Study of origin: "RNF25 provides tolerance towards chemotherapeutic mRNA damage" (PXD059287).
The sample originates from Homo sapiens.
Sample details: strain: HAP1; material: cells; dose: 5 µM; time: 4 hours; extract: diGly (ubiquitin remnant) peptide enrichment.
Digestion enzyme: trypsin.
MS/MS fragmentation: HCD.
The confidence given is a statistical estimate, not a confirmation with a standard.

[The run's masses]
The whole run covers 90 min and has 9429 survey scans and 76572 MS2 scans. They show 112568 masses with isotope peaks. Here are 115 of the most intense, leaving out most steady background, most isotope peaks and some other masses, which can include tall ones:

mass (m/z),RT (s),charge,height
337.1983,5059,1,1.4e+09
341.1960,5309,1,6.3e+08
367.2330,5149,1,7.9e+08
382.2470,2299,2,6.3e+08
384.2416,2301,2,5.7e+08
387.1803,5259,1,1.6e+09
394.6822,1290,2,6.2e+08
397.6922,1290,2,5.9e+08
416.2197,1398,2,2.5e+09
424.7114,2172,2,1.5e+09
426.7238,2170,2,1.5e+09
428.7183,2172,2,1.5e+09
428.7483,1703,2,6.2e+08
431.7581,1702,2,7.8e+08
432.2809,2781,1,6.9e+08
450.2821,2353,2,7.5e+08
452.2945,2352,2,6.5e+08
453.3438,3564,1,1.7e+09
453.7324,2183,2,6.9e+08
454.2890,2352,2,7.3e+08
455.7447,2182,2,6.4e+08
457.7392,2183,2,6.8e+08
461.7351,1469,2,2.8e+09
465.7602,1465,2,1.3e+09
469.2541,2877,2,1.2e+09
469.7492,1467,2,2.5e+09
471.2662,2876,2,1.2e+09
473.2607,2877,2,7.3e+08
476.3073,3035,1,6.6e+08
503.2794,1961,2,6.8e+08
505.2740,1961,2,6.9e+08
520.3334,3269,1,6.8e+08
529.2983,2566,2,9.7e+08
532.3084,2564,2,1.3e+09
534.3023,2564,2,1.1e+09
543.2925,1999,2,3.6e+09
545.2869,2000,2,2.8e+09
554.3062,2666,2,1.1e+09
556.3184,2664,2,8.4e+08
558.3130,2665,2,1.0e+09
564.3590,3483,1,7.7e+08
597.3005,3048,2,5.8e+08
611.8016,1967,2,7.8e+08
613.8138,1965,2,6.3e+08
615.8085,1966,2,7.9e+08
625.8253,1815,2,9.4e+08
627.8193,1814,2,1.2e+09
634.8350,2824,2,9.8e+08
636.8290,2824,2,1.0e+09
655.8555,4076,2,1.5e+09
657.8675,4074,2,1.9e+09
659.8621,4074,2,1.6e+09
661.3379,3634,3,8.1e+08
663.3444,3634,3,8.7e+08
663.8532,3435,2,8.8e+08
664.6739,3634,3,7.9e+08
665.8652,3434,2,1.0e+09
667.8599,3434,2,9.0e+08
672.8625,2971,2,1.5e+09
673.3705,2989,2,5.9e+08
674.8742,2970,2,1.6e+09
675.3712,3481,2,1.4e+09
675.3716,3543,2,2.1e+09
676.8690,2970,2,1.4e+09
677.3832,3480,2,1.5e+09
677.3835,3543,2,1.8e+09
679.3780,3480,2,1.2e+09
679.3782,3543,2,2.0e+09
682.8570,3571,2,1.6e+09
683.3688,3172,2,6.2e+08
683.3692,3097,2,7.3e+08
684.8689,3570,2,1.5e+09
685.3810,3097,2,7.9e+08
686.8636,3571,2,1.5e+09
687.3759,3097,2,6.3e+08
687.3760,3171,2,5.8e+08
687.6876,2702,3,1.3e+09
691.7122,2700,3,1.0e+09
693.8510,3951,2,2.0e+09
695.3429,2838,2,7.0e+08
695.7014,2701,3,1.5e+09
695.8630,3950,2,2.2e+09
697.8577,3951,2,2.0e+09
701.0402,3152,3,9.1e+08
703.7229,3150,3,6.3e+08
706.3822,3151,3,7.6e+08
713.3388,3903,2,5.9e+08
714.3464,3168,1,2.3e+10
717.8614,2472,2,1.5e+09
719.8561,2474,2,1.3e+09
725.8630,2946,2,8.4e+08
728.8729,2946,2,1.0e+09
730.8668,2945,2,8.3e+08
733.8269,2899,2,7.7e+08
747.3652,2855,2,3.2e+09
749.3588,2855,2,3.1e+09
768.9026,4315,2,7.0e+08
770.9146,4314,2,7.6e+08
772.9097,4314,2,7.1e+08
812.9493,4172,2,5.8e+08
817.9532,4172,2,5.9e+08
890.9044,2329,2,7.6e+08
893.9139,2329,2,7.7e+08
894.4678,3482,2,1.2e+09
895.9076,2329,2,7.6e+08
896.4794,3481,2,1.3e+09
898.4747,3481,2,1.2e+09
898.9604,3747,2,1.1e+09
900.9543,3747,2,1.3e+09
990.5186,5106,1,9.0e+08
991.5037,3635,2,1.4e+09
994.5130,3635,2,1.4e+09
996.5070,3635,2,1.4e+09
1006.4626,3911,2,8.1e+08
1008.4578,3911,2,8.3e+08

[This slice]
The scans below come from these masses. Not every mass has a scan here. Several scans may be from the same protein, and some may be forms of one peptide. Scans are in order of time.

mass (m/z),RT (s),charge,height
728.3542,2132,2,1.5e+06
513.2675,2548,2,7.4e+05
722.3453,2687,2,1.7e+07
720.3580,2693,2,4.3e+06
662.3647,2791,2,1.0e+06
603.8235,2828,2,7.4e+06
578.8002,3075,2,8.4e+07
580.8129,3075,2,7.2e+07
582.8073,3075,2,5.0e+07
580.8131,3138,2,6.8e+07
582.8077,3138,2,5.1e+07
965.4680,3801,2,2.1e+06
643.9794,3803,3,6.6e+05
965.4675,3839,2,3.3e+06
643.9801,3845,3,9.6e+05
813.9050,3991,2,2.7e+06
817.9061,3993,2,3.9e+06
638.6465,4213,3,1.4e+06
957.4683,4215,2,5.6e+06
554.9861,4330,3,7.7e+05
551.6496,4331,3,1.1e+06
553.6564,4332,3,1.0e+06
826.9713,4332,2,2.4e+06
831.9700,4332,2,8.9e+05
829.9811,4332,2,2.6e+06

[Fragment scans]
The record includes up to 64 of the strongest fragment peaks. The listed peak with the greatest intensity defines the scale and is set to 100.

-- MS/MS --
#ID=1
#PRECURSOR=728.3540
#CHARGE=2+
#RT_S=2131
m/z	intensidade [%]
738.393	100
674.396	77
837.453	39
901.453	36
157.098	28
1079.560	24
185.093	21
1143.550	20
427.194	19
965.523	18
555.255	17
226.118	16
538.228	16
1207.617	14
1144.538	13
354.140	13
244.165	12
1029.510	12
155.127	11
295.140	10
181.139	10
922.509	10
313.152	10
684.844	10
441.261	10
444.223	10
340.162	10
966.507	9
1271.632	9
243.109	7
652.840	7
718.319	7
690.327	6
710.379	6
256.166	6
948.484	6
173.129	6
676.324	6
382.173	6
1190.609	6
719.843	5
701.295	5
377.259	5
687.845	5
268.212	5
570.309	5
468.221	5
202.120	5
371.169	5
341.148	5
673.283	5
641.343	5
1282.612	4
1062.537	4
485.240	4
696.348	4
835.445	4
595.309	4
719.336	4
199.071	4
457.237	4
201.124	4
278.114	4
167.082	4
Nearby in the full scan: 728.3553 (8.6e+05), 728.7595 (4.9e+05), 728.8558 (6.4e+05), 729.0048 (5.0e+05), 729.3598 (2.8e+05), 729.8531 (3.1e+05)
Top hit: SPQNQYPAELM[Oxidation]R[Label:13C(6)]
Confidence: 0.99
Fragment matches: 181.14 y1 | 441.26 y3 | 570.31 y4 | 641.34 y5 | 738.39 y6 | 901.45 y7 | 1029.51 y8 | 1143.55 y9 | 1271.63 y10 | 684.84 y11^2+ | 185.09 b2 | 313.15 b3 | 427.19 b4 | 555.26 b5 | 718.32 b6 | 377.26 y3-CH4SO | 674.40 y6-CH4SO | 837.45 y7-CH4SO | 965.52 y8-CH4SO | 1079.56 y9-CH4SO | 1207.62 y10-CH4SO | 652.84 y11-CH4SO^2+ | 676.32 y11-NH3^2+ | 167.08 b2-H2O | 295.14 b3-H2O | 538.23 b5-NH3 | 701.30 b6-NH3 | 157.10 a2 | 690.33 a6 | 719.84 precursor-NH3^2+ | 226.12 PQ internal | 243.11 QN internal | 340.16 PQN internal | 371.17 QNQ internal | 468.22 PQNQ internal

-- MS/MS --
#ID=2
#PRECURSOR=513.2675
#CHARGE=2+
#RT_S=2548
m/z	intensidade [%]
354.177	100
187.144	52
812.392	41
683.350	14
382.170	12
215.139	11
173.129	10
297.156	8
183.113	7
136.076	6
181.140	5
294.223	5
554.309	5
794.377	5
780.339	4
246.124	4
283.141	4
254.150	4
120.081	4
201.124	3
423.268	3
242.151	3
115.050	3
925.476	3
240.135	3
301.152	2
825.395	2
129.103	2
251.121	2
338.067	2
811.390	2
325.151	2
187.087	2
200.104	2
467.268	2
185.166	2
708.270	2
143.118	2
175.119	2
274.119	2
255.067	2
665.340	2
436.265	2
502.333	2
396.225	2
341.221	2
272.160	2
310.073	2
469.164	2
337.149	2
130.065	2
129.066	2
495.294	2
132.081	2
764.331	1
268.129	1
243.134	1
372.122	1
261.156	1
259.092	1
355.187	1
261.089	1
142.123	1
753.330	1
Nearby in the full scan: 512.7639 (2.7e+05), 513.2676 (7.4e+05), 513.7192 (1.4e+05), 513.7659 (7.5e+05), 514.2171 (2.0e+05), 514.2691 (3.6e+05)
Top hit: unassigned

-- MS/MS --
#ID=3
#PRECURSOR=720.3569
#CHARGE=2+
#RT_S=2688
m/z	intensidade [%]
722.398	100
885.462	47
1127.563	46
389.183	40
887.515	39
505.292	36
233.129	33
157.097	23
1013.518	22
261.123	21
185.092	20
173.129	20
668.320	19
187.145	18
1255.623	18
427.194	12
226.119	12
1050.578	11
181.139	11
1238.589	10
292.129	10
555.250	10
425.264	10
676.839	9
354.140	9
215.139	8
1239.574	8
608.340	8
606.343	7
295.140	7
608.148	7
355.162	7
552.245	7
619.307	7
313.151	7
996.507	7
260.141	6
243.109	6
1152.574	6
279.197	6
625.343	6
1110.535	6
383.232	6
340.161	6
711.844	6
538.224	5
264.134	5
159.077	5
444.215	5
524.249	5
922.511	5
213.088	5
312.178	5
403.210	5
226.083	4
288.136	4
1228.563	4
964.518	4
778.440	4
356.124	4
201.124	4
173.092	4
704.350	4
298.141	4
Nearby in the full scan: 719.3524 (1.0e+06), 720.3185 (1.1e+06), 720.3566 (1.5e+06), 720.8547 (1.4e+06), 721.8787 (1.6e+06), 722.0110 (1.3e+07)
Compared with scan 1, this peptide measures about 15.99 Da lighter. Recurring here: scan 1's b2, b3, b4, b5 and y1. Moved by the same mass: that scan's y3 to 425.26, y5 to 625.34, y6 to 722.40, y7 to 885.46, y8 to 1013.52.
Top hit: SPQNQYPAELMR[Label:13C(6)]
Confidence: 0.99
Fragment matches: 181.14 y1 | 312.18 y2 | 425.26 y3 | 625.34 y5 | 722.40 y6 | 885.46 y7 | 1013.52 y8 | 1127.56 y9 | 1255.62 y10 | 676.84 y11^2+ | 185.09 b2 | 313.15 b3 | 427.19 b4 | 555.25 b5 | 1238.59 y10-NH3 | 619.31 y10-H2O^2+ | 668.32 y11-NH3^2+ | 295.14 b3-H2O | 538.22 b5-NH3 | 157.10 a2 | 711.84 precursor-NH3^2+ | 226.12 PQ internal | 233.13 YP-CO internal | 243.11 QN internal | 261.12 YP internal | 264.13 QY-CO internal | 292.13 QY internal | 298.14 PAE internal | 340.16 PQN internal | 389.18 QYP internal

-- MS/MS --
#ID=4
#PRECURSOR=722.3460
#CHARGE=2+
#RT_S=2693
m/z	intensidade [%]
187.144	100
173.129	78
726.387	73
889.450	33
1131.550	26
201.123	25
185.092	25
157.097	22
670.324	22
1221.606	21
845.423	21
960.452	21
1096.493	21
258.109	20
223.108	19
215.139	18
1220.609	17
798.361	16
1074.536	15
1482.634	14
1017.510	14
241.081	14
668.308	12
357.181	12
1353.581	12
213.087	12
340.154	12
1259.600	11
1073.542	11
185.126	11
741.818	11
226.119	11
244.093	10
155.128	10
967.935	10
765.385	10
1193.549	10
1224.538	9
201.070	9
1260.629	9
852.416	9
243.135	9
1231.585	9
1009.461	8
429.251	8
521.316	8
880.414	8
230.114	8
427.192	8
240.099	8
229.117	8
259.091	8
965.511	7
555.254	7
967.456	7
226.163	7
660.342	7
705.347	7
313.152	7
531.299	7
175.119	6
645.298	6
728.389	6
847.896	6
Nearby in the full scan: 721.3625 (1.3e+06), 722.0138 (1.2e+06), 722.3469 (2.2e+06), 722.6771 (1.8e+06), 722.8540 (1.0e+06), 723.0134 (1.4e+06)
Relative to scan 3, this peptide measures about 3.98 Da heavier. The peaks in common include scan 3's b2, b3, b4 and b5. Moved by the same mass: scan 3's y3 to 429.25, y6 to 726.39, y7 to 889.45, y8 to 1017.51, y9 to 1131.55.
Top hit: SPQNQYPAELMR[Label:13C(6)15N(4)]
Confidence: 0.90
Fragment matches: 185.13 y1 | 429.25 y3 | 726.39 y6 | 889.45 y7 | 1017.51 y8 | 1131.55 y9 | 1259.60 y10 | 185.09 b2 | 313.15 b3 | 427.19 b4 | 555.25 b5 | 670.32 y11-NH3^2+ | 157.10 a2

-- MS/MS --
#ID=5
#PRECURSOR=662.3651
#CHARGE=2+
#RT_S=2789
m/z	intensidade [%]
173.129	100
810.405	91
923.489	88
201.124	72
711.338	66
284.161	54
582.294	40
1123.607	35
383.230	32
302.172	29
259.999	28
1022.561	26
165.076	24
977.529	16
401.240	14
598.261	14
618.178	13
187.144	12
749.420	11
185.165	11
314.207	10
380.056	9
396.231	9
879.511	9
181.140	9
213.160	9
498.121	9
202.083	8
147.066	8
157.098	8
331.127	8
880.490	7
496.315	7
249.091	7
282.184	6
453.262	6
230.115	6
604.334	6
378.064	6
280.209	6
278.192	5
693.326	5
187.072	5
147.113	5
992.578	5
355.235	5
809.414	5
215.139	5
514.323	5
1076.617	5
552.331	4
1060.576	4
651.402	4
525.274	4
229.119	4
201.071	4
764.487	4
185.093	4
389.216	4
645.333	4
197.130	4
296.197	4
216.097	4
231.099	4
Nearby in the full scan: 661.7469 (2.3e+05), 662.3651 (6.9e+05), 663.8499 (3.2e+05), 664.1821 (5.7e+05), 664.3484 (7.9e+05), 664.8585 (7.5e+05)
Top hit: SITVLVEGENTR[Label:13C(6)]
Confidence: 0.99
Fragment matches: 181.14 y1 | 282.18 y2 | 396.23 y3 | 525.27 y4 | 582.29 y5 | 711.34 y6 | 810.41 y7 | 923.49 y8 | 1022.56 y9 | 1123.61 y10 | 201.12 b2 | 302.17 b3 | 401.24 b4 | 514.32 b5 | 693.33 y6-H2O | 284.16 b3-H2O | 383.23 b4-H2O | 496.32 b5-H2O | 173.13 a2 | 185.17 VL-CO internal | 187.07 EG internal | 187.14 IT-CO internal | 197.13 IT-H2O internal | 213.16 VL internal | 215.14 IT internal | 216.10 NT internal | 229.12 VE internal | 296.20 ITV-H2O internal | 314.21 ITV internal

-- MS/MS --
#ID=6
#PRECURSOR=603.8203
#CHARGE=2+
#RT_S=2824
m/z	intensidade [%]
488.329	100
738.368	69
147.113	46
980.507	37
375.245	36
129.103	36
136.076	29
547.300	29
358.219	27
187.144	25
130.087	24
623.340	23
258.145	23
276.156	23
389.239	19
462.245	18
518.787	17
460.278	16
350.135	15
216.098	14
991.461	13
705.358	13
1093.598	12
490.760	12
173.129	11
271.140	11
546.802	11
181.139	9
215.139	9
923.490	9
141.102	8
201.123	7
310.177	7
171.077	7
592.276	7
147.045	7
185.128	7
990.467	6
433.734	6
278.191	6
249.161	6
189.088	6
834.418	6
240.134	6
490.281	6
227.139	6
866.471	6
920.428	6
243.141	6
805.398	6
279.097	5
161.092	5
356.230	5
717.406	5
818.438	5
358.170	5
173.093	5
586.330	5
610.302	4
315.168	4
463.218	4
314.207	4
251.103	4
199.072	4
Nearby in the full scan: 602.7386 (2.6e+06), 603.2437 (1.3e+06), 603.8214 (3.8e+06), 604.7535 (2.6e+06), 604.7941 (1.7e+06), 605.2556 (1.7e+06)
Top hit: [Acetyl]-ALK[GG]DYALEK
Confidence: 0.99
Fragment matches: 147.11 y1 | 276.16 y2 | 389.24 y3 | 460.28 y4 | 623.34 y5 | 738.37 y6 | 980.51 y7 | 490.76 y7^2+ | 1093.60 y8 | 547.30 y8^2+ | 227.14 b2 | 129.10 y1-H2O | 130.09 y1-NH3 | 258.15 y2-H2O | 350.14 DYA internal | 463.22 DYAL internal | 592.28 K[GG]DYA internal | 136.08 immonium Y

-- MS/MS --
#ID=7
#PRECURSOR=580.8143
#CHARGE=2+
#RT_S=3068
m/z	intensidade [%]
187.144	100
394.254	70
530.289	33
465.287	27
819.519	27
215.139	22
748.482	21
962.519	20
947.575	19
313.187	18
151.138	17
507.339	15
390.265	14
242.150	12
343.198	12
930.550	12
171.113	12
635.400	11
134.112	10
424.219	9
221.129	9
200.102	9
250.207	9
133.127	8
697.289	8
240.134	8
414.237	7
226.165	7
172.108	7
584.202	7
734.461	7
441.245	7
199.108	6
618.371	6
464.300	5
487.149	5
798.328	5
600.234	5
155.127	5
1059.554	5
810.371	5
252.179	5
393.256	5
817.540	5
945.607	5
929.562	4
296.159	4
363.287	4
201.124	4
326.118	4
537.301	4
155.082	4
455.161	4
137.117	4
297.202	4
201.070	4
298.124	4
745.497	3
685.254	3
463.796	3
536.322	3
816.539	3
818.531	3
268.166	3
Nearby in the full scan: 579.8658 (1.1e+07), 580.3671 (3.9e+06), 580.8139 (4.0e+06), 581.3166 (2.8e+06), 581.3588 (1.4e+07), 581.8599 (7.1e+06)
Top hit: TPC[+125.0477]EEILVK[+4.0251]
Confidence: 0.90
Fragment matches: 151.14 y1 | 250.21 y2 | 363.29 y3 | 734.46 y6 | 962.52 y7 | 530.29 y8^2+ | 199.11 b2 | 685.25 b5 | 798.33 b6 | 133.13 y1-H2O | 134.11 y1-NH3 | 171.11 a2

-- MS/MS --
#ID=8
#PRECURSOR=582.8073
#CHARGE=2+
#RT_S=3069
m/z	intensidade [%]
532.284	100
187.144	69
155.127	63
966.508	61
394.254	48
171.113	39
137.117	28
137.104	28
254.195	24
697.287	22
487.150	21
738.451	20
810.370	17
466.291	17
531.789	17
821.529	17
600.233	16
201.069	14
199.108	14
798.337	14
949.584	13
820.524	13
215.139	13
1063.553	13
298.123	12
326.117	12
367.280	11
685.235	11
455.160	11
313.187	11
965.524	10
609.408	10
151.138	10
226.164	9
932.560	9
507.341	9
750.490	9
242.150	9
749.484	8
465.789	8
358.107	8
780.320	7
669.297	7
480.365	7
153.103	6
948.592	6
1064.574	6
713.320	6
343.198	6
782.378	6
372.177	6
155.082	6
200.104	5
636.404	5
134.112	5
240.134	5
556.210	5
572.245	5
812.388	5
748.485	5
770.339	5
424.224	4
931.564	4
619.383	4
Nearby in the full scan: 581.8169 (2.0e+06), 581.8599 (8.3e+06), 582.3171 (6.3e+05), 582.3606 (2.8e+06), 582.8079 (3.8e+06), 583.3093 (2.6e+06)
Compared with scan 7, this peptide measures about 3.99 Da heavier. The peaks in common include that scan's b2 and b6. Moved by the same mass: that scan's y1 to 155.13, y2 to 254.20, y3 to 367.28, y6 to 738.45, y7 to 966.51.
Top hit: TPC[+125.0477]EEILVK[+8.0142]
Confidence: 0.90
Fragment matches: 155.13 y1 | 254.20 y2 | 367.28 y3 | 480.37 y4 | 609.41 y5 | 738.45 y6 | 966.51 y7 | 1063.55 y8 | 532.28 y8^2+ | 199.11 b2 | 556.21 b4 | 798.34 b6 | 137.12 y1-H2O | 780.32 b6-H2O | 171.11 a2 | 770.34 a6 | 372.18 EEI internal | 455.16 PC[+125.0477]E internal | 487.15 C[+125.0477]EE internal | 600.23 C[+125.0477]EEI internal | 697.29 PC[+125.0477]EEI internal | 810.37 PC[+125.0477]EEIL internal

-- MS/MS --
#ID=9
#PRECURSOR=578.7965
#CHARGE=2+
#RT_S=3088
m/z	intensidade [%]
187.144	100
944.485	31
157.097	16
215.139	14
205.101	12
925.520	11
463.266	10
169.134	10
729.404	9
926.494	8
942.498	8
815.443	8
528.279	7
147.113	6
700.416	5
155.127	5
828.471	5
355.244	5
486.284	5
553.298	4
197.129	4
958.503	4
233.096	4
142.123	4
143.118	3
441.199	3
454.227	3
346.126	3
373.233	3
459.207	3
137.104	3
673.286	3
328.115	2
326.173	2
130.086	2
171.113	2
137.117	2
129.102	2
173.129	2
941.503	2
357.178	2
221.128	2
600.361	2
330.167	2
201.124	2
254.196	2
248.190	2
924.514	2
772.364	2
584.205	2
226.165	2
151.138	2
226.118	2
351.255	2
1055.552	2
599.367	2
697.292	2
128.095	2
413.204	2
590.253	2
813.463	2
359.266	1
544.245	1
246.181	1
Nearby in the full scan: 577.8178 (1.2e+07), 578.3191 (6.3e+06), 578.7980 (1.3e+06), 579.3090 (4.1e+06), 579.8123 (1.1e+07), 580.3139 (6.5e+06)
Compared with scan 8, this peptide measures about 8.02 Da lighter. Shifted by that mass, divided by the ion's charge: scan 8's y2 to 246.18, y3 to 359.27, y7 to 958.50, y8 to 1055.55, y8^2+ to 528.28.
Top hit: TPC[+125.0477]EEILVK
Confidence: 0.90
Fragment matches: 147.11 y1 | 246.18 y2 | 359.27 y3 | 958.50 y7 | 1055.55 y8 | 528.28 y8^2+ | 129.10 y1-H2O | 130.09 y1-NH3 | 171.11 a2

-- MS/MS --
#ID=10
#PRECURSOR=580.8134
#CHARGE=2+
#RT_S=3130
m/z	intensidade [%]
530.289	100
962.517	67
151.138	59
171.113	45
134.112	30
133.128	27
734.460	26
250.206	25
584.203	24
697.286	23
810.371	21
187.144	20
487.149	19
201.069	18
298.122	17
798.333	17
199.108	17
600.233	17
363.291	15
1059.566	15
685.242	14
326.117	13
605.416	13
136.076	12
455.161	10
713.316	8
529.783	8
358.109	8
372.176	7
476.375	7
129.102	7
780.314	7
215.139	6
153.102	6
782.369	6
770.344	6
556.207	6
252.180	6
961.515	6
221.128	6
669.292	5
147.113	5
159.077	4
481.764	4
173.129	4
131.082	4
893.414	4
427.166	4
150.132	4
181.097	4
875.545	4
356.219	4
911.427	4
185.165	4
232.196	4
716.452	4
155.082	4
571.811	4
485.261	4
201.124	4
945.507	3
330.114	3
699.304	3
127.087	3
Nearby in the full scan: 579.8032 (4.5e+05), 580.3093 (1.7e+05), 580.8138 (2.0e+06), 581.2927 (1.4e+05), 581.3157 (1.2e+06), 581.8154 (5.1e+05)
Same precursor as scan 7. Shared peaks include that scan's b2, b6, y1, y2, y3, y6, y7 and y8^2+.
Top hit: TPC[+125.0477]EEILVK[+4.0251]
Confidence: 0.90
Fragment matches: 151.14 y1 | 250.21 y2 | 363.29 y3 | 476.38 y4 | 605.42 y5 | 734.46 y6 | 962.52 y7 | 481.76 y7^2+ | 1059.57 y8 | 530.29 y8^2+ | 199.11 b2 | 427.17 b3 | 556.21 b4 | 798.33 b6 | 911.43 b7 | 133.13 y1-H2O | 134.11 y1-NH3 | 232.20 y2-H2O | 716.45 y6-H2O | 181.10 b2-H2O | 893.41 b7-H2O | 171.11 a2 | 770.34 a6 | 571.81 precursor-H2O^2+ | 298.12 PC[+125.0477]-CO internal | 326.12 PC[+125.0477] internal | 330.11 C[+125.0477]E-CO internal | 356.22 EIL internal | 358.11 C[+125.0477]E internal | 372.18 EEI internal | 455.16 PC[+125.0477]E internal | 485.26 EEIL internal | 487.15 C[+125.0477]EE internal | 584.20 PC[+125.0477]EE internal | 600.23 C[+125.0477]EEI internal | 697.29 PC[+125.0477]EEI internal | 810.37 PC[+125.0477]EEIL internal

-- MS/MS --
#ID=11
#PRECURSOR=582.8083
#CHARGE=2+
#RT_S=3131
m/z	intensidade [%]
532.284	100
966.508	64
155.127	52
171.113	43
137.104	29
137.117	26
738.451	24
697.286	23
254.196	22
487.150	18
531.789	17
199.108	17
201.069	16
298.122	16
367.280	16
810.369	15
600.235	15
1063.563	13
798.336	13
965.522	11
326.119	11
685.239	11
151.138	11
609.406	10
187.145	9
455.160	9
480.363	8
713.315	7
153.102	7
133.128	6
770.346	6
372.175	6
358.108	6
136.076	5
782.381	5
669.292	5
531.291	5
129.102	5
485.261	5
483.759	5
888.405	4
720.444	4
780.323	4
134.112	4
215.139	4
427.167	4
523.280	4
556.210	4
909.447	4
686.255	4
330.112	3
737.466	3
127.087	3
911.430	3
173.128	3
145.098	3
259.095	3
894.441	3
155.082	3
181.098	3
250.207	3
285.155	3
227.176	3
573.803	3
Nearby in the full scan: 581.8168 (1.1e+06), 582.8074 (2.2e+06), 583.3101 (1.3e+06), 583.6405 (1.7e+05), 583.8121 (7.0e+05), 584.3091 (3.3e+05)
The same precursor as scan 8. Recurring here: that scan's y2, y3, y4, y5, y6, y7, y8 and y8^2+.
Top hit: TPC[+125.0477]EEILVK[+8.0142]
Confidence: 0.90
Fragment matches: 155.13 y1 | 254.20 y2 | 367.28 y3 | 480.36 y4 | 609.41 y5 | 738.45 y6 | 966.51 y7 | 483.76 y7^2+ | 1063.56 y8 | 532.28 y8^2+ | 199.11 b2 | 427.17 b3 | 556.21 b4 | 798.34 b6 | 911.43 b7 | 137.12 y1-H2O | 720.44 y6-H2O | 523.28 y8-H2O^2+ | 181.10 b2-H2O | 780.32 b6-H2O | 171.11 a2 | 770.35 a6 | 573.80 precursor-H2O^2+ | 227.18 IL internal | 259.10 EE internal | 298.12 PC[+125.0477]-CO internal | 326.12 PC[+125.0477] internal | 330.11 C[+125.0477]E-CO internal | 358.11 C[+125.0477]E internal | 372.18 EEI internal | 455.16 PC[+125.0477]E internal | 485.26 EEIL internal | 487.15 C[+125.0477]EE internal | 600.24 C[+125.0477]EEI internal | 697.29 PC[+125.0477]EEI internal | 810.37 PC[+125.0477]EEIL internal

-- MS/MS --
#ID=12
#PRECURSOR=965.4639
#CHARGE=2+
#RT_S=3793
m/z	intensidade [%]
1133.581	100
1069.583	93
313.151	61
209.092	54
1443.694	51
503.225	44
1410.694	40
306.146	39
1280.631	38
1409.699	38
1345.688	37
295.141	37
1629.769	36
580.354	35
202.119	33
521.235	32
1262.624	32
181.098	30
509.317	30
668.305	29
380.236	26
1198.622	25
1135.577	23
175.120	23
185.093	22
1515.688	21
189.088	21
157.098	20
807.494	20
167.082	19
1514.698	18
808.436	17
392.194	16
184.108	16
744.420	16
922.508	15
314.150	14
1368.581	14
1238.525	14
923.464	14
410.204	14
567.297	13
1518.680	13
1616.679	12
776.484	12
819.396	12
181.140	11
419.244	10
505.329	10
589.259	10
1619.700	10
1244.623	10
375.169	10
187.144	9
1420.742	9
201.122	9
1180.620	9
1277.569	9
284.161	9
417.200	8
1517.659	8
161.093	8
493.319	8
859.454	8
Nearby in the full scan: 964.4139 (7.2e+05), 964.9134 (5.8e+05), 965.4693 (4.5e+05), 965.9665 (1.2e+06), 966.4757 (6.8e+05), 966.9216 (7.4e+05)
Top hit: [Gln->pyro-Glu]-QPPSQFEPLDM[Oxidation]K[GG]LMR
Confidence: 0.95
Fragment matches: 175.12 y1 | 419.24 y3 | 1133.58 y8 | 567.30 y8^2+ | 1262.62 y9 | 1409.70 y10 | 209.09 b2 | 306.15 b3 | 521.24 b5 | 668.31 b6 | 744.42 y5-CH4SO | 1069.58 y8-CH4SO | 1198.62 y9-CH4SO | 1244.62 y9-H2O | 1345.69 y10-CH4SO | 375.17 b4-H2O | 503.23 b5-H2O | 181.10 a2 | 295.14 PSQ-H2O internal | 313.15 PSQ internal | 410.20 PPSQ internal | 589.26 PSQFE internal | 1410.69 y10 isotope

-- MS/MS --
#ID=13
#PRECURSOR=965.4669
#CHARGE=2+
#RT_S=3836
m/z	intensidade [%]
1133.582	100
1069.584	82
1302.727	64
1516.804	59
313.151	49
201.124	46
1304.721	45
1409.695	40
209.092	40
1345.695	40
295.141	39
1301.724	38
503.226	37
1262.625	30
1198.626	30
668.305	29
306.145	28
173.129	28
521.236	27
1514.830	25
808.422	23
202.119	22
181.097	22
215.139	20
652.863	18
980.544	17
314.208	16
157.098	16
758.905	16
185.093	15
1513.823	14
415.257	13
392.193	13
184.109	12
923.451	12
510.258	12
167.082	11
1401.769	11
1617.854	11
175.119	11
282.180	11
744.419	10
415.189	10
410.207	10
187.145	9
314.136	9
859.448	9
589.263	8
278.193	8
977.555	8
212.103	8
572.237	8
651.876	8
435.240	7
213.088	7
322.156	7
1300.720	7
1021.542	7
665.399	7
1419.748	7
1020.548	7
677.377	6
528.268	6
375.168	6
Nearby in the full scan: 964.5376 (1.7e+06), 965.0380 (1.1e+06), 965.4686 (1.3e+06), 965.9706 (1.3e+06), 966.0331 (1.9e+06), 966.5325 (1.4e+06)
The same precursor as scan 12. A modification may sit on another residue here, which would move the fragments between the two sites. Recurring here: that scan's b2, b3, b5, b6, y1, y8, y9 and y10.
Top hit: [Gln->pyro-Glu]-QPPSQFEPLDMK[GG]LM[Oxidation]R
Confidence: 0.99
Fragment matches: 175.12 y1 | 322.16 y2 | 435.24 y3 | 677.38 y4 | 808.42 y5 | 923.45 y6 | 1133.58 y8 | 1262.63 y9 | 1409.70 y10 | 209.09 b2 | 306.15 b3 | 521.24 b5 | 668.31 b6 | 744.42 y5-CH4SO | 859.45 y6-CH4SO | 510.26 y7-NH3^2+ | 1069.58 y8-CH4SO | 1198.63 y9-CH4SO | 1345.70 y10-CH4SO | 375.17 b4-H2O | 503.23 b5-H2O | 181.10 a2 | 295.14 PSQ-H2O internal | 313.15 PSQ internal | 410.21 PPSQ internal | 589.26 PSQFE internal

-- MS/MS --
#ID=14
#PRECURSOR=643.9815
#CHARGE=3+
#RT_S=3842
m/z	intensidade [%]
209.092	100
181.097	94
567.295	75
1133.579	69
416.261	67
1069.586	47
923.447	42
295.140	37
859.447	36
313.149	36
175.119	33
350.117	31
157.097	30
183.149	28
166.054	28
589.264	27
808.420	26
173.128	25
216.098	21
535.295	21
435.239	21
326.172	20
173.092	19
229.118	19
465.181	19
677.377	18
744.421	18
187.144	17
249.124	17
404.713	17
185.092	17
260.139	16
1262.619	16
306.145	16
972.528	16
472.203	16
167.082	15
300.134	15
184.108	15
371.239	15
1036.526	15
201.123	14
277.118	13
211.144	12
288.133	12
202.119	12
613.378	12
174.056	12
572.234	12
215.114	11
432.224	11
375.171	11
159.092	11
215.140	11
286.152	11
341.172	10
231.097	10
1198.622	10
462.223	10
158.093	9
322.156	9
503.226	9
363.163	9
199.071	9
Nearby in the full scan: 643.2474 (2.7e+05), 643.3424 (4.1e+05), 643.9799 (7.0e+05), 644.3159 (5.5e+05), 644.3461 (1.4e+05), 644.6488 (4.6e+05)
The same neutral mass as scan 13, in a different charge state and at about the same time. Shared peaks include scan 13's y1, y2, y3, y4, y5, y6, y8 and y9.
Top hit: [Gln->pyro-Glu]-QPPSQFEPLDMK[GG]LM[Oxidation]R
Confidence: 0.99
Fragment matches: 175.12 y1 | 322.16 y2 | 435.24 y3 | 677.38 y4 | 808.42 y5 | 404.71 y5^2+ | 923.45 y6 | 462.22 y6^2+ | 1036.53 y7 | 1133.58 y8 | 567.30 y8^2+ | 1262.62 y9 | 209.09 b2 | 306.15 b3 | 158.09 y1-NH3 | 371.24 y3-CH4SO | 613.38 y4-CH4SO | 744.42 y5-CH4SO | 859.45 y6-CH4SO | 972.53 y7-CH4SO | 1069.59 y8-CH4SO | 535.30 y8-CH4SO^2+ | 1198.62 y9-CH4SO | 288.13 b3-H2O | 375.17 b4-H2O | 503.23 b5-H2O | 181.10 a2 | 157.10 PS-CO internal | 167.08 PS-H2O internal | 183.15 PL-CO internal | 185.09 PS internal | 201.12 LD-CO internal | 211.14 PL internal | 216.10 SQ internal | 229.12 LD internal | 249.12 FE-CO internal | 277.12 FE internal | 295.14 PSQ-H2O internal | 313.15 PSQ internal | 326.17 PLD internal | 589.26 PSQFE internal

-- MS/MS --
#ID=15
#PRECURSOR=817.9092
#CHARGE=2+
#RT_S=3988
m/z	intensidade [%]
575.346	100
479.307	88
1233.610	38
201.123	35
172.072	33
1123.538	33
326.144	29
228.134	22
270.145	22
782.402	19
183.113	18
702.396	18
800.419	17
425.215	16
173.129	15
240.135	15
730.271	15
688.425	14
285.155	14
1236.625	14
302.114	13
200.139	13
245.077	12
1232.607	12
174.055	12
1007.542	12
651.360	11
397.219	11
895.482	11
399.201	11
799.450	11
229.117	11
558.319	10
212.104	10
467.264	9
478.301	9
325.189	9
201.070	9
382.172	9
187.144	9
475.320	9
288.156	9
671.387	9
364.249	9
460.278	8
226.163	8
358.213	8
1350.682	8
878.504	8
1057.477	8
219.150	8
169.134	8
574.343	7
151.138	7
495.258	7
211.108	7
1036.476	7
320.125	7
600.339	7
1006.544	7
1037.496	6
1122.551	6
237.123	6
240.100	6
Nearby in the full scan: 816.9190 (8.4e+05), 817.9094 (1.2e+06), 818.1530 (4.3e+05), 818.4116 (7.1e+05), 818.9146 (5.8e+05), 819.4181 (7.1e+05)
Top hit: GNINIC[+125.0477]LMGDPGVAK[+8.0142]
Confidence: 0.90
Fragment matches: 226.16 y2 | 479.31 y5 | 651.36 y7 | 782.40 y8 | 895.48 y9 | 1123.54 y10 | 1236.63 y11 | 1350.68 y12 | 172.07 b2 | 285.16 b3 | 399.20 b4 | 382.17 b4-NH3 | 495.26 b5-NH3 | 228.13 GVA internal | 325.19 PGVA internal

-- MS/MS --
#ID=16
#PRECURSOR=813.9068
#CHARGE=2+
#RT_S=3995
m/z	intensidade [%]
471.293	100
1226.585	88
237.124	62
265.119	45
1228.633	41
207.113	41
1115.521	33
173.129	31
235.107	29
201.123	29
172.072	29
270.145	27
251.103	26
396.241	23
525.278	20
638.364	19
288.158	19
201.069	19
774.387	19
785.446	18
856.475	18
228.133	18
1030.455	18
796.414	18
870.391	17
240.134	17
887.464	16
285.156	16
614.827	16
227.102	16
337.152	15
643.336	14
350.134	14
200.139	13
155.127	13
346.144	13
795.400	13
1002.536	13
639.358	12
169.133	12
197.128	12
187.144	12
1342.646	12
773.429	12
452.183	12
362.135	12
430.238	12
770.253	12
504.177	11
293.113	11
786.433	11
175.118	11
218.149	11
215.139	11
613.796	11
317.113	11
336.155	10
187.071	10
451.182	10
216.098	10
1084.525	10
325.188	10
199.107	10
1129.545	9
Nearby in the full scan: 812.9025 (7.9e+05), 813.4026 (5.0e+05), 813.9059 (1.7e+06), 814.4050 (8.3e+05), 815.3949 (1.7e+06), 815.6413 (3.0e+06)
Relative to scan 15, the neutral mass is about 8.00 Da lighter. Recurring here: that scan's b2 and b3. Moved by the same mass: scan 15's y5 to 471.29, y8 to 774.39, y9 to 887.46, y10 to 1115.52.
Top hit: GNINIC[+125.0477]LMGDPGVAK
Confidence: 0.90
Fragment matches: 218.15 y2 | 471.29 y5 | 643.34 y7 | 774.39 y8 | 887.46 y9 | 1115.52 y10 | 1342.65 y12 | 172.07 b2 | 285.16 b3 | 200.14 y2-H2O | 201.12 y2-NH3 | 228.13 GVA internal | 325.19 PGVA internal

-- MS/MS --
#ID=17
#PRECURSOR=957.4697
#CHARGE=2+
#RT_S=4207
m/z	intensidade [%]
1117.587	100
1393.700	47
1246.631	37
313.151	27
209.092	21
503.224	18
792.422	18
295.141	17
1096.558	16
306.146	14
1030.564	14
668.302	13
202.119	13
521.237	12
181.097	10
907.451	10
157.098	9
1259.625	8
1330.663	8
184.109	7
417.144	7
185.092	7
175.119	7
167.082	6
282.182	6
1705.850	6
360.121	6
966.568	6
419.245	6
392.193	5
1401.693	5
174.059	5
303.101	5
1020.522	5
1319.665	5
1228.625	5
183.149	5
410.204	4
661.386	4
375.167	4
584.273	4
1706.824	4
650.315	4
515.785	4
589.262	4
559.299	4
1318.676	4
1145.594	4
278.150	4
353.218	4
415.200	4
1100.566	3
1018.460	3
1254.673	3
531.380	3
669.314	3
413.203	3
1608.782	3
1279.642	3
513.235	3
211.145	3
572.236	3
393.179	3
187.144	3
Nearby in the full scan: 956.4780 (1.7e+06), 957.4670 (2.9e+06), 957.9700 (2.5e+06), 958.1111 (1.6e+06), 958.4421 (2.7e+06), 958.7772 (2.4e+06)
Against scan 12, the neutral mass is about 15.99 Da lighter. Shared peaks include that scan's b2, b3, b5, b6, y1 and y3. Shifted by that mass, divided by the ion's charge: scan 12's y8 to 1117.59, y8^2+ to 559.30, y9 to 1246.63, y10 to 1393.70.
Top hit: [Gln->pyro-Glu]-QPPSQFEPLDMK[GG]LMR
Confidence: 0.99
Fragment matches: 175.12 y1 | 419.25 y3 | 661.39 y4 | 792.42 y5 | 907.45 y6 | 1117.59 y8 | 559.30 y8^2+ | 1246.63 y9 | 1393.70 y10 | 1705.85 y13 | 209.09 b2 | 306.15 b3 | 393.18 b4 | 521.24 b5 | 668.30 b6 | 1608.78 b13 | 1100.57 y8-NH3 | 1228.63 y9-H2O | 375.17 b4-H2O | 503.22 b5-H2O | 181.10 a2 | 278.15 a3 | 157.10 PS-CO internal | 167.08 PS-H2O internal | 183.15 PL-CO internal | 185.09 PS internal | 211.15 PL internal | 295.14 PSQ-H2O internal | 313.15 PSQ internal | 410.20 PPSQ internal | 589.26 PSQFE internal

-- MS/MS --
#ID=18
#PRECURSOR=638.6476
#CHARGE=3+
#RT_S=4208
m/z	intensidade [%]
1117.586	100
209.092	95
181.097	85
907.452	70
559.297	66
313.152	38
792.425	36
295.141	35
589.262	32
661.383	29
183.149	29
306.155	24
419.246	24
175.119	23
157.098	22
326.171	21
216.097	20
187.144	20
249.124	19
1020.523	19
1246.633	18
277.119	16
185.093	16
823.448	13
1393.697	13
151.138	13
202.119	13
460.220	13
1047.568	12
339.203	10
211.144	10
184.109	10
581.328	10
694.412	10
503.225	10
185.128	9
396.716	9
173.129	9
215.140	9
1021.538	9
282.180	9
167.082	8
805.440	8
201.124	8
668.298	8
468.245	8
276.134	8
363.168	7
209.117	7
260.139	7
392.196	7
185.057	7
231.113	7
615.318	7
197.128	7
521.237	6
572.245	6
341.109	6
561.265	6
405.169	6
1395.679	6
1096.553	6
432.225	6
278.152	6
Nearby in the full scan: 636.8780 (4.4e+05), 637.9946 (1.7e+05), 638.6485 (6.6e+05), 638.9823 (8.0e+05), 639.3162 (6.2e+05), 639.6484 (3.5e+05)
The same neutral mass as scan 17, at another charge and at about the same time. Recurring here: that scan's y3, y4, y5, y6, y8, y8^2+, y9 and y10.
Top hit: [Gln->pyro-Glu]-QPPSQFEPLDMK[GG]LMR
Confidence: 0.99
Fragment matches: 175.12 y1 | 306.16 y2 | 419.25 y3 | 661.38 y4 | 792.43 y5 | 396.72 y5^2+ | 907.45 y6 | 1020.52 y7 | 1117.59 y8 | 559.30 y8^2+ | 1246.63 y9 | 1393.70 y10 | 209.09 b2 | 521.24 b5 | 668.30 b6 | 503.23 b5-H2O | 181.10 a2 | 278.15 a3 | 157.10 PS-CO internal | 167.08 PS-H2O internal | 183.15 PL-CO internal | 185.09 PS internal | 211.14 PL internal | 216.10 SQ internal | 249.12 FE-CO internal | 276.13 QF internal | 277.12 FE internal | 295.14 PSQ-H2O internal | 313.15 PSQ internal | 326.17 PLD internal | 363.17 SQF internal | 460.22 PSQF internal | 589.26 PSQFE internal

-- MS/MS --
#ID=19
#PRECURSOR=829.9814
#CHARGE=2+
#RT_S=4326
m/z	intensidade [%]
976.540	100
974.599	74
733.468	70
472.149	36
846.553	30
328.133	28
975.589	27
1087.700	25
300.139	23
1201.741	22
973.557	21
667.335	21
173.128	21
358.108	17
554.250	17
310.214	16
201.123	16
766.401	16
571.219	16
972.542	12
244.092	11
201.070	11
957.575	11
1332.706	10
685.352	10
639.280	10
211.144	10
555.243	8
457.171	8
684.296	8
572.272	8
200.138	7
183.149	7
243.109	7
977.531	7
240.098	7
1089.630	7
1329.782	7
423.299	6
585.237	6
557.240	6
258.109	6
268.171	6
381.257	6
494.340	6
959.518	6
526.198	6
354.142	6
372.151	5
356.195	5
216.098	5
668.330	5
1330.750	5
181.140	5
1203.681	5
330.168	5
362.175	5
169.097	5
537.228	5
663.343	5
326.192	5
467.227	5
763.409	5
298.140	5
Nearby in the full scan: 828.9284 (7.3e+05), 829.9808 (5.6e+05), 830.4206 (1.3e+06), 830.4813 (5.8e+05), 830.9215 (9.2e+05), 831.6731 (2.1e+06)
Top hit: SLEQNIQLPAALLSR[Label:13C(6)]
Confidence: 0.99
Fragment matches: 181.14 y1 | 268.17 y2 | 381.26 y3 | 494.34 y4 | 733.47 y7 | 846.55 y8 | 974.60 y9 | 1087.70 y10 | 1201.74 y11 | 1329.78 y12 | 201.12 b2 | 330.17 b3 | 572.27 b5 | 685.35 b6 | 957.58 y9-NH3 | 554.25 b5-H2O | 555.24 b5-NH3 | 667.34 b6-H2O | 668.33 b6-NH3 | 173.13 a2 | 169.10 PA internal | 183.15 LP-CO internal | 211.14 LP internal | 240.10 EQ-H2O internal | 243.11 QN internal | 258.11 EQ internal | 354.14 EQN-H2O internal | 356.20 QNI internal | 372.15 EQN internal

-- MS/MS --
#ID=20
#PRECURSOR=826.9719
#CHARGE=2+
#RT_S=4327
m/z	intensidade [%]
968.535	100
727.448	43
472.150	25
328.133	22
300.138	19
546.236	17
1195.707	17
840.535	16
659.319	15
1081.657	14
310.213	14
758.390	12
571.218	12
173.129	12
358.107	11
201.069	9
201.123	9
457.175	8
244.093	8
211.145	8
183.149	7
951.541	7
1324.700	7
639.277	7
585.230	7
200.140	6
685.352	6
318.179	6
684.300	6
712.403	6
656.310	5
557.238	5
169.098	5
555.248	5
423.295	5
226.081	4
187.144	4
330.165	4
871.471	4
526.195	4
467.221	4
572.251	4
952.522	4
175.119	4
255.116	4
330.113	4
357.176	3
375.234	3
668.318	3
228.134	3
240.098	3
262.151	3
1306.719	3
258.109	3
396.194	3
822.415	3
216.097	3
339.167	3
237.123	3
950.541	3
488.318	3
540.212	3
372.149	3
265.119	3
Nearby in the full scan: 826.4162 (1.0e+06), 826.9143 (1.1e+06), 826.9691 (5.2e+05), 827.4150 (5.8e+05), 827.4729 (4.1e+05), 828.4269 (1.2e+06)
Relative to scan 19, the neutral mass is about 6.02 Da lighter. Recurring here: that scan's b2, b3 and b6. Moved by the same mass: that scan's y1 to 175.12, y2 to 262.15, y3 to 375.23, y4 to 488.32, y7 to 727.45.
Top hit: SLEQNIQLPAALLSR
Confidence: 0.99
Fragment matches: 175.12 y1 | 262.15 y2 | 375.23 y3 | 488.32 y4 | 727.45 y7 | 840.54 y8 | 1081.66 y10 | 1195.71 y11 | 201.12 b2 | 330.17 b3 | 685.35 b6 | 555.25 b5-NH3 | 668.32 b6-NH3 | 173.13 a2 | 372.15 EQN internal

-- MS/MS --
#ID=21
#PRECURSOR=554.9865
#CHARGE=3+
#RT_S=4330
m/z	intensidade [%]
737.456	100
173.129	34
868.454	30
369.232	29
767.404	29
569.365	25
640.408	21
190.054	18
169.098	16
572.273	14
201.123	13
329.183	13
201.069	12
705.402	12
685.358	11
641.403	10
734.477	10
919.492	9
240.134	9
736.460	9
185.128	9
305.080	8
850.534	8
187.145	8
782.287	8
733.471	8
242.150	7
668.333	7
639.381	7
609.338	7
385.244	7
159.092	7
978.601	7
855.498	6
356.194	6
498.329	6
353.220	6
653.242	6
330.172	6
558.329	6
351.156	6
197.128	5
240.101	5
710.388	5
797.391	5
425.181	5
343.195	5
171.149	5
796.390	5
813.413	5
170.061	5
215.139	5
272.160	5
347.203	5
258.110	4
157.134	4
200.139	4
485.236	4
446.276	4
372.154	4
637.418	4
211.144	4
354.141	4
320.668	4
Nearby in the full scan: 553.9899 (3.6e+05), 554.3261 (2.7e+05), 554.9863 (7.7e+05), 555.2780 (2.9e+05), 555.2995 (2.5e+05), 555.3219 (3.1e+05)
Against scan 20, the neutral mass is about 10.01 Da heavier. The peaks in common include scan 20's b2 and b6. Moved by the same mass: that scan's y1 to 185.13, y2 to 272.16, y3 to 385.24, y4 to 498.33, y7 to 737.46.
Top hit: SLEQNIQLPAALLSR[Label:13C(6)15N(4)]
Confidence: 0.99
Fragment matches: 185.13 y1 | 272.16 y2 | 385.24 y3 | 498.33 y4 | 569.37 y5 | 640.41 y6 | 737.46 y7 | 369.23 y7^2+ | 850.53 y8 | 978.60 y9 | 201.12 b2 | 572.27 b5 | 685.36 b6 | 813.41 b7 | 668.33 b6-NH3 | 796.39 b7-NH3 | 173.13 a2 | 169.10 PA internal | 211.14 LP internal | 240.10 EQ-H2O internal | 240.13 PAA internal | 242.15 IQ internal | 258.11 EQ internal | 353.22 LPAA internal | 354.14 EQN-H2O internal | 356.19 QNI internal | 372.15 EQN internal | 485.24 LEQN internal

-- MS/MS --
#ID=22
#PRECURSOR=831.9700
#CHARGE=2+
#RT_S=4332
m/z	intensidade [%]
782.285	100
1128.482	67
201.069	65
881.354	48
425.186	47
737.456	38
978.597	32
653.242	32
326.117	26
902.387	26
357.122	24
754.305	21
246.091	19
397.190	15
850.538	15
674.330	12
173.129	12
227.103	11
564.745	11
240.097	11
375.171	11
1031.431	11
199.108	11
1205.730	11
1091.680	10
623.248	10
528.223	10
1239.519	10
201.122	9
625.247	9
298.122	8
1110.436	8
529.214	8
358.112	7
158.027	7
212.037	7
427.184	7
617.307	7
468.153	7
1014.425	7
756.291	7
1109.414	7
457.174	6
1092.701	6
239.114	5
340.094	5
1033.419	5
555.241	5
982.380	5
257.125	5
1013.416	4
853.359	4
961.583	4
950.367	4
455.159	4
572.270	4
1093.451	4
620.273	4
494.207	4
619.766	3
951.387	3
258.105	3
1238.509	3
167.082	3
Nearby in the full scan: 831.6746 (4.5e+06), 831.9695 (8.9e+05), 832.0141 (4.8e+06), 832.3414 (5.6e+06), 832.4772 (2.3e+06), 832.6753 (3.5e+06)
The same neutral mass as scan 21, at another charge and at about the same time. The peaks in common include scan 21's b2, b5, y7, y8 and y9.
Top hit: SLEQNIQLPAALLSR[Label:13C(6)15N(4)]
Confidence: 0.65
Fragment matches: 737.46 y7 | 850.54 y8 | 978.60 y9 | 1091.68 y10 | 1205.73 y11 | 201.12 b2 | 572.27 b5 | 555.24 b5-NH3 | 173.13 a2

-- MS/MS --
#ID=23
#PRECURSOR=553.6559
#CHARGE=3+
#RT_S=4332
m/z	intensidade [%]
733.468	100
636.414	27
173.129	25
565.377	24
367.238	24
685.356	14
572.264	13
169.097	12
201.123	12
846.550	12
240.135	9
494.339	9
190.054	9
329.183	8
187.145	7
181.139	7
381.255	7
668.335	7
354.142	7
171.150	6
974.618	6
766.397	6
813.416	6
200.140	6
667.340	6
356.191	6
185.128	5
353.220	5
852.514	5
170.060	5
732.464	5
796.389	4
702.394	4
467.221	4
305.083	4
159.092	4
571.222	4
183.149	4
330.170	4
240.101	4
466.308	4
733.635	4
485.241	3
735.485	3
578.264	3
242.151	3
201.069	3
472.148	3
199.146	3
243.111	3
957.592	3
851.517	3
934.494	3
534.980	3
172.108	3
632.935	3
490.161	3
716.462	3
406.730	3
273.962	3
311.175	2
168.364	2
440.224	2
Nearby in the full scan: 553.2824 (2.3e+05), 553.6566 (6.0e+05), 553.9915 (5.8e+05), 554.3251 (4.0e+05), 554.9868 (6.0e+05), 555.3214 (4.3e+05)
Same neutral mass as scan 19, in a different charge state and at about the same time. Recurring here: that scan's b5, b6, y1, y3, y4, y7, y8 and y9.
Top hit: SLEQNIQLPAALLSR[Label:13C(6)]
Confidence: 0.99
Fragment matches: 181.14 y1 | 381.26 y3 | 494.34 y4 | 565.38 y5 | 636.41 y6 | 733.47 y7 | 367.24 y7^2+ | 846.55 y8 | 974.62 y9 | 201.12 b2 | 330.17 b3 | 572.26 b5 | 685.36 b6 | 813.42 b7 | 957.59 y9-NH3 | 667.34 b6-H2O | 796.39 b7-NH3 | 173.13 a2 | 169.10 PA internal | 185.13 AL internal | 240.14 PAA internal | 242.15 IQ internal | 243.11 QN internal | 353.22 LPAA internal | 356.19 QNI internal

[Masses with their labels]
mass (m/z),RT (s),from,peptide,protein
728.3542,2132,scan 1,SPQNQYPAELM[Oxidation]R[Label:13C(6)],MCM7
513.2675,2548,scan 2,unknown,-
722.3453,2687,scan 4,SPQNQYPAELMR[Label:13C(6)15N(4)],MCM7
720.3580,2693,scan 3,SPQNQYPAELMR[Label:13C(6)],MCM7
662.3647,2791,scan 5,SITVLVEGENTR[Label:13C(6)],MCM7
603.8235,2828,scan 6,[Acetyl]-ALK[GG]DYALEK,MCM7
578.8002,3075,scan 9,TPC[+125.0477]EEILVK,FLNA
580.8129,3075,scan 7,TPC[+125.0477]EEILVK[+4.0251],FLNA
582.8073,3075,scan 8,TPC[+125.0477]EEILVK[+8.0142],FLNA
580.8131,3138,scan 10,TPC[+125.0477]EEILVK[+4.0251],FLNA
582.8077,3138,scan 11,TPC[+125.0477]EEILVK[+8.0142],FLNA
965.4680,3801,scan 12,[Gln->pyro-Glu]-QPPSQFEPLDM[Oxidation]K[GG]LMR,MCM7
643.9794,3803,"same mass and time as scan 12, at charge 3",[Gln->pyro-Glu]-QPPSQFEPLDM[Oxidation]K[GG]LMR,MCM7
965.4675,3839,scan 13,[Gln->pyro-Glu]-QPPSQFEPLDMK[GG]LM[Oxidation]R,MCM7
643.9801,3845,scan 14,[Gln->pyro-Glu]-QPPSQFEPLDMK[GG]LM[Oxidation]R,MCM7
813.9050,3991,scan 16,GNINIC[+125.0477]LMGDPGVAK,MCM7
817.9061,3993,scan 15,GNINIC[+125.0477]LMGDPGVAK[+8.0142],MCM7
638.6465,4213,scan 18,[Gln->pyro-Glu]-QPPSQFEPLDMK[GG]LMR,MCM7
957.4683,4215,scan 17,[Gln->pyro-Glu]-QPPSQFEPLDMK[GG]LMR,MCM7
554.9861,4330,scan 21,SLEQNIQLPAALLSR[Label:13C(6)15N(4)],MCM7
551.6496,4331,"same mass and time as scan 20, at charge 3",SLEQNIQLPAALLSR,MCM7
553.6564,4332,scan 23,SLEQNIQLPAALLSR[Label:13C(6)],MCM7
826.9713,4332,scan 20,SLEQNIQLPAALLSR,MCM7
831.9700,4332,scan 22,SLEQNIQLPAALLSR[Label:13C(6)15N(4)] (uncertain),"MCM7, if the peptide is right"
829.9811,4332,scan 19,SLEQNIQLPAALLSR[Label:13C(6)],MCM7

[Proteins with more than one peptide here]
- Scans 1, 3, 4, 5, 6, 12, 13, 14, 15, 16, 17, 18, 19, 20, 21 and 23: 6 peptides of DNA replication licensing factor MCM7 (MCM7, P33993). These scans cover residues 2-10, 121-132, 252-263, 373-387, 500-514 and 546-560 of its 719 residues. Scan 22 may belong here too.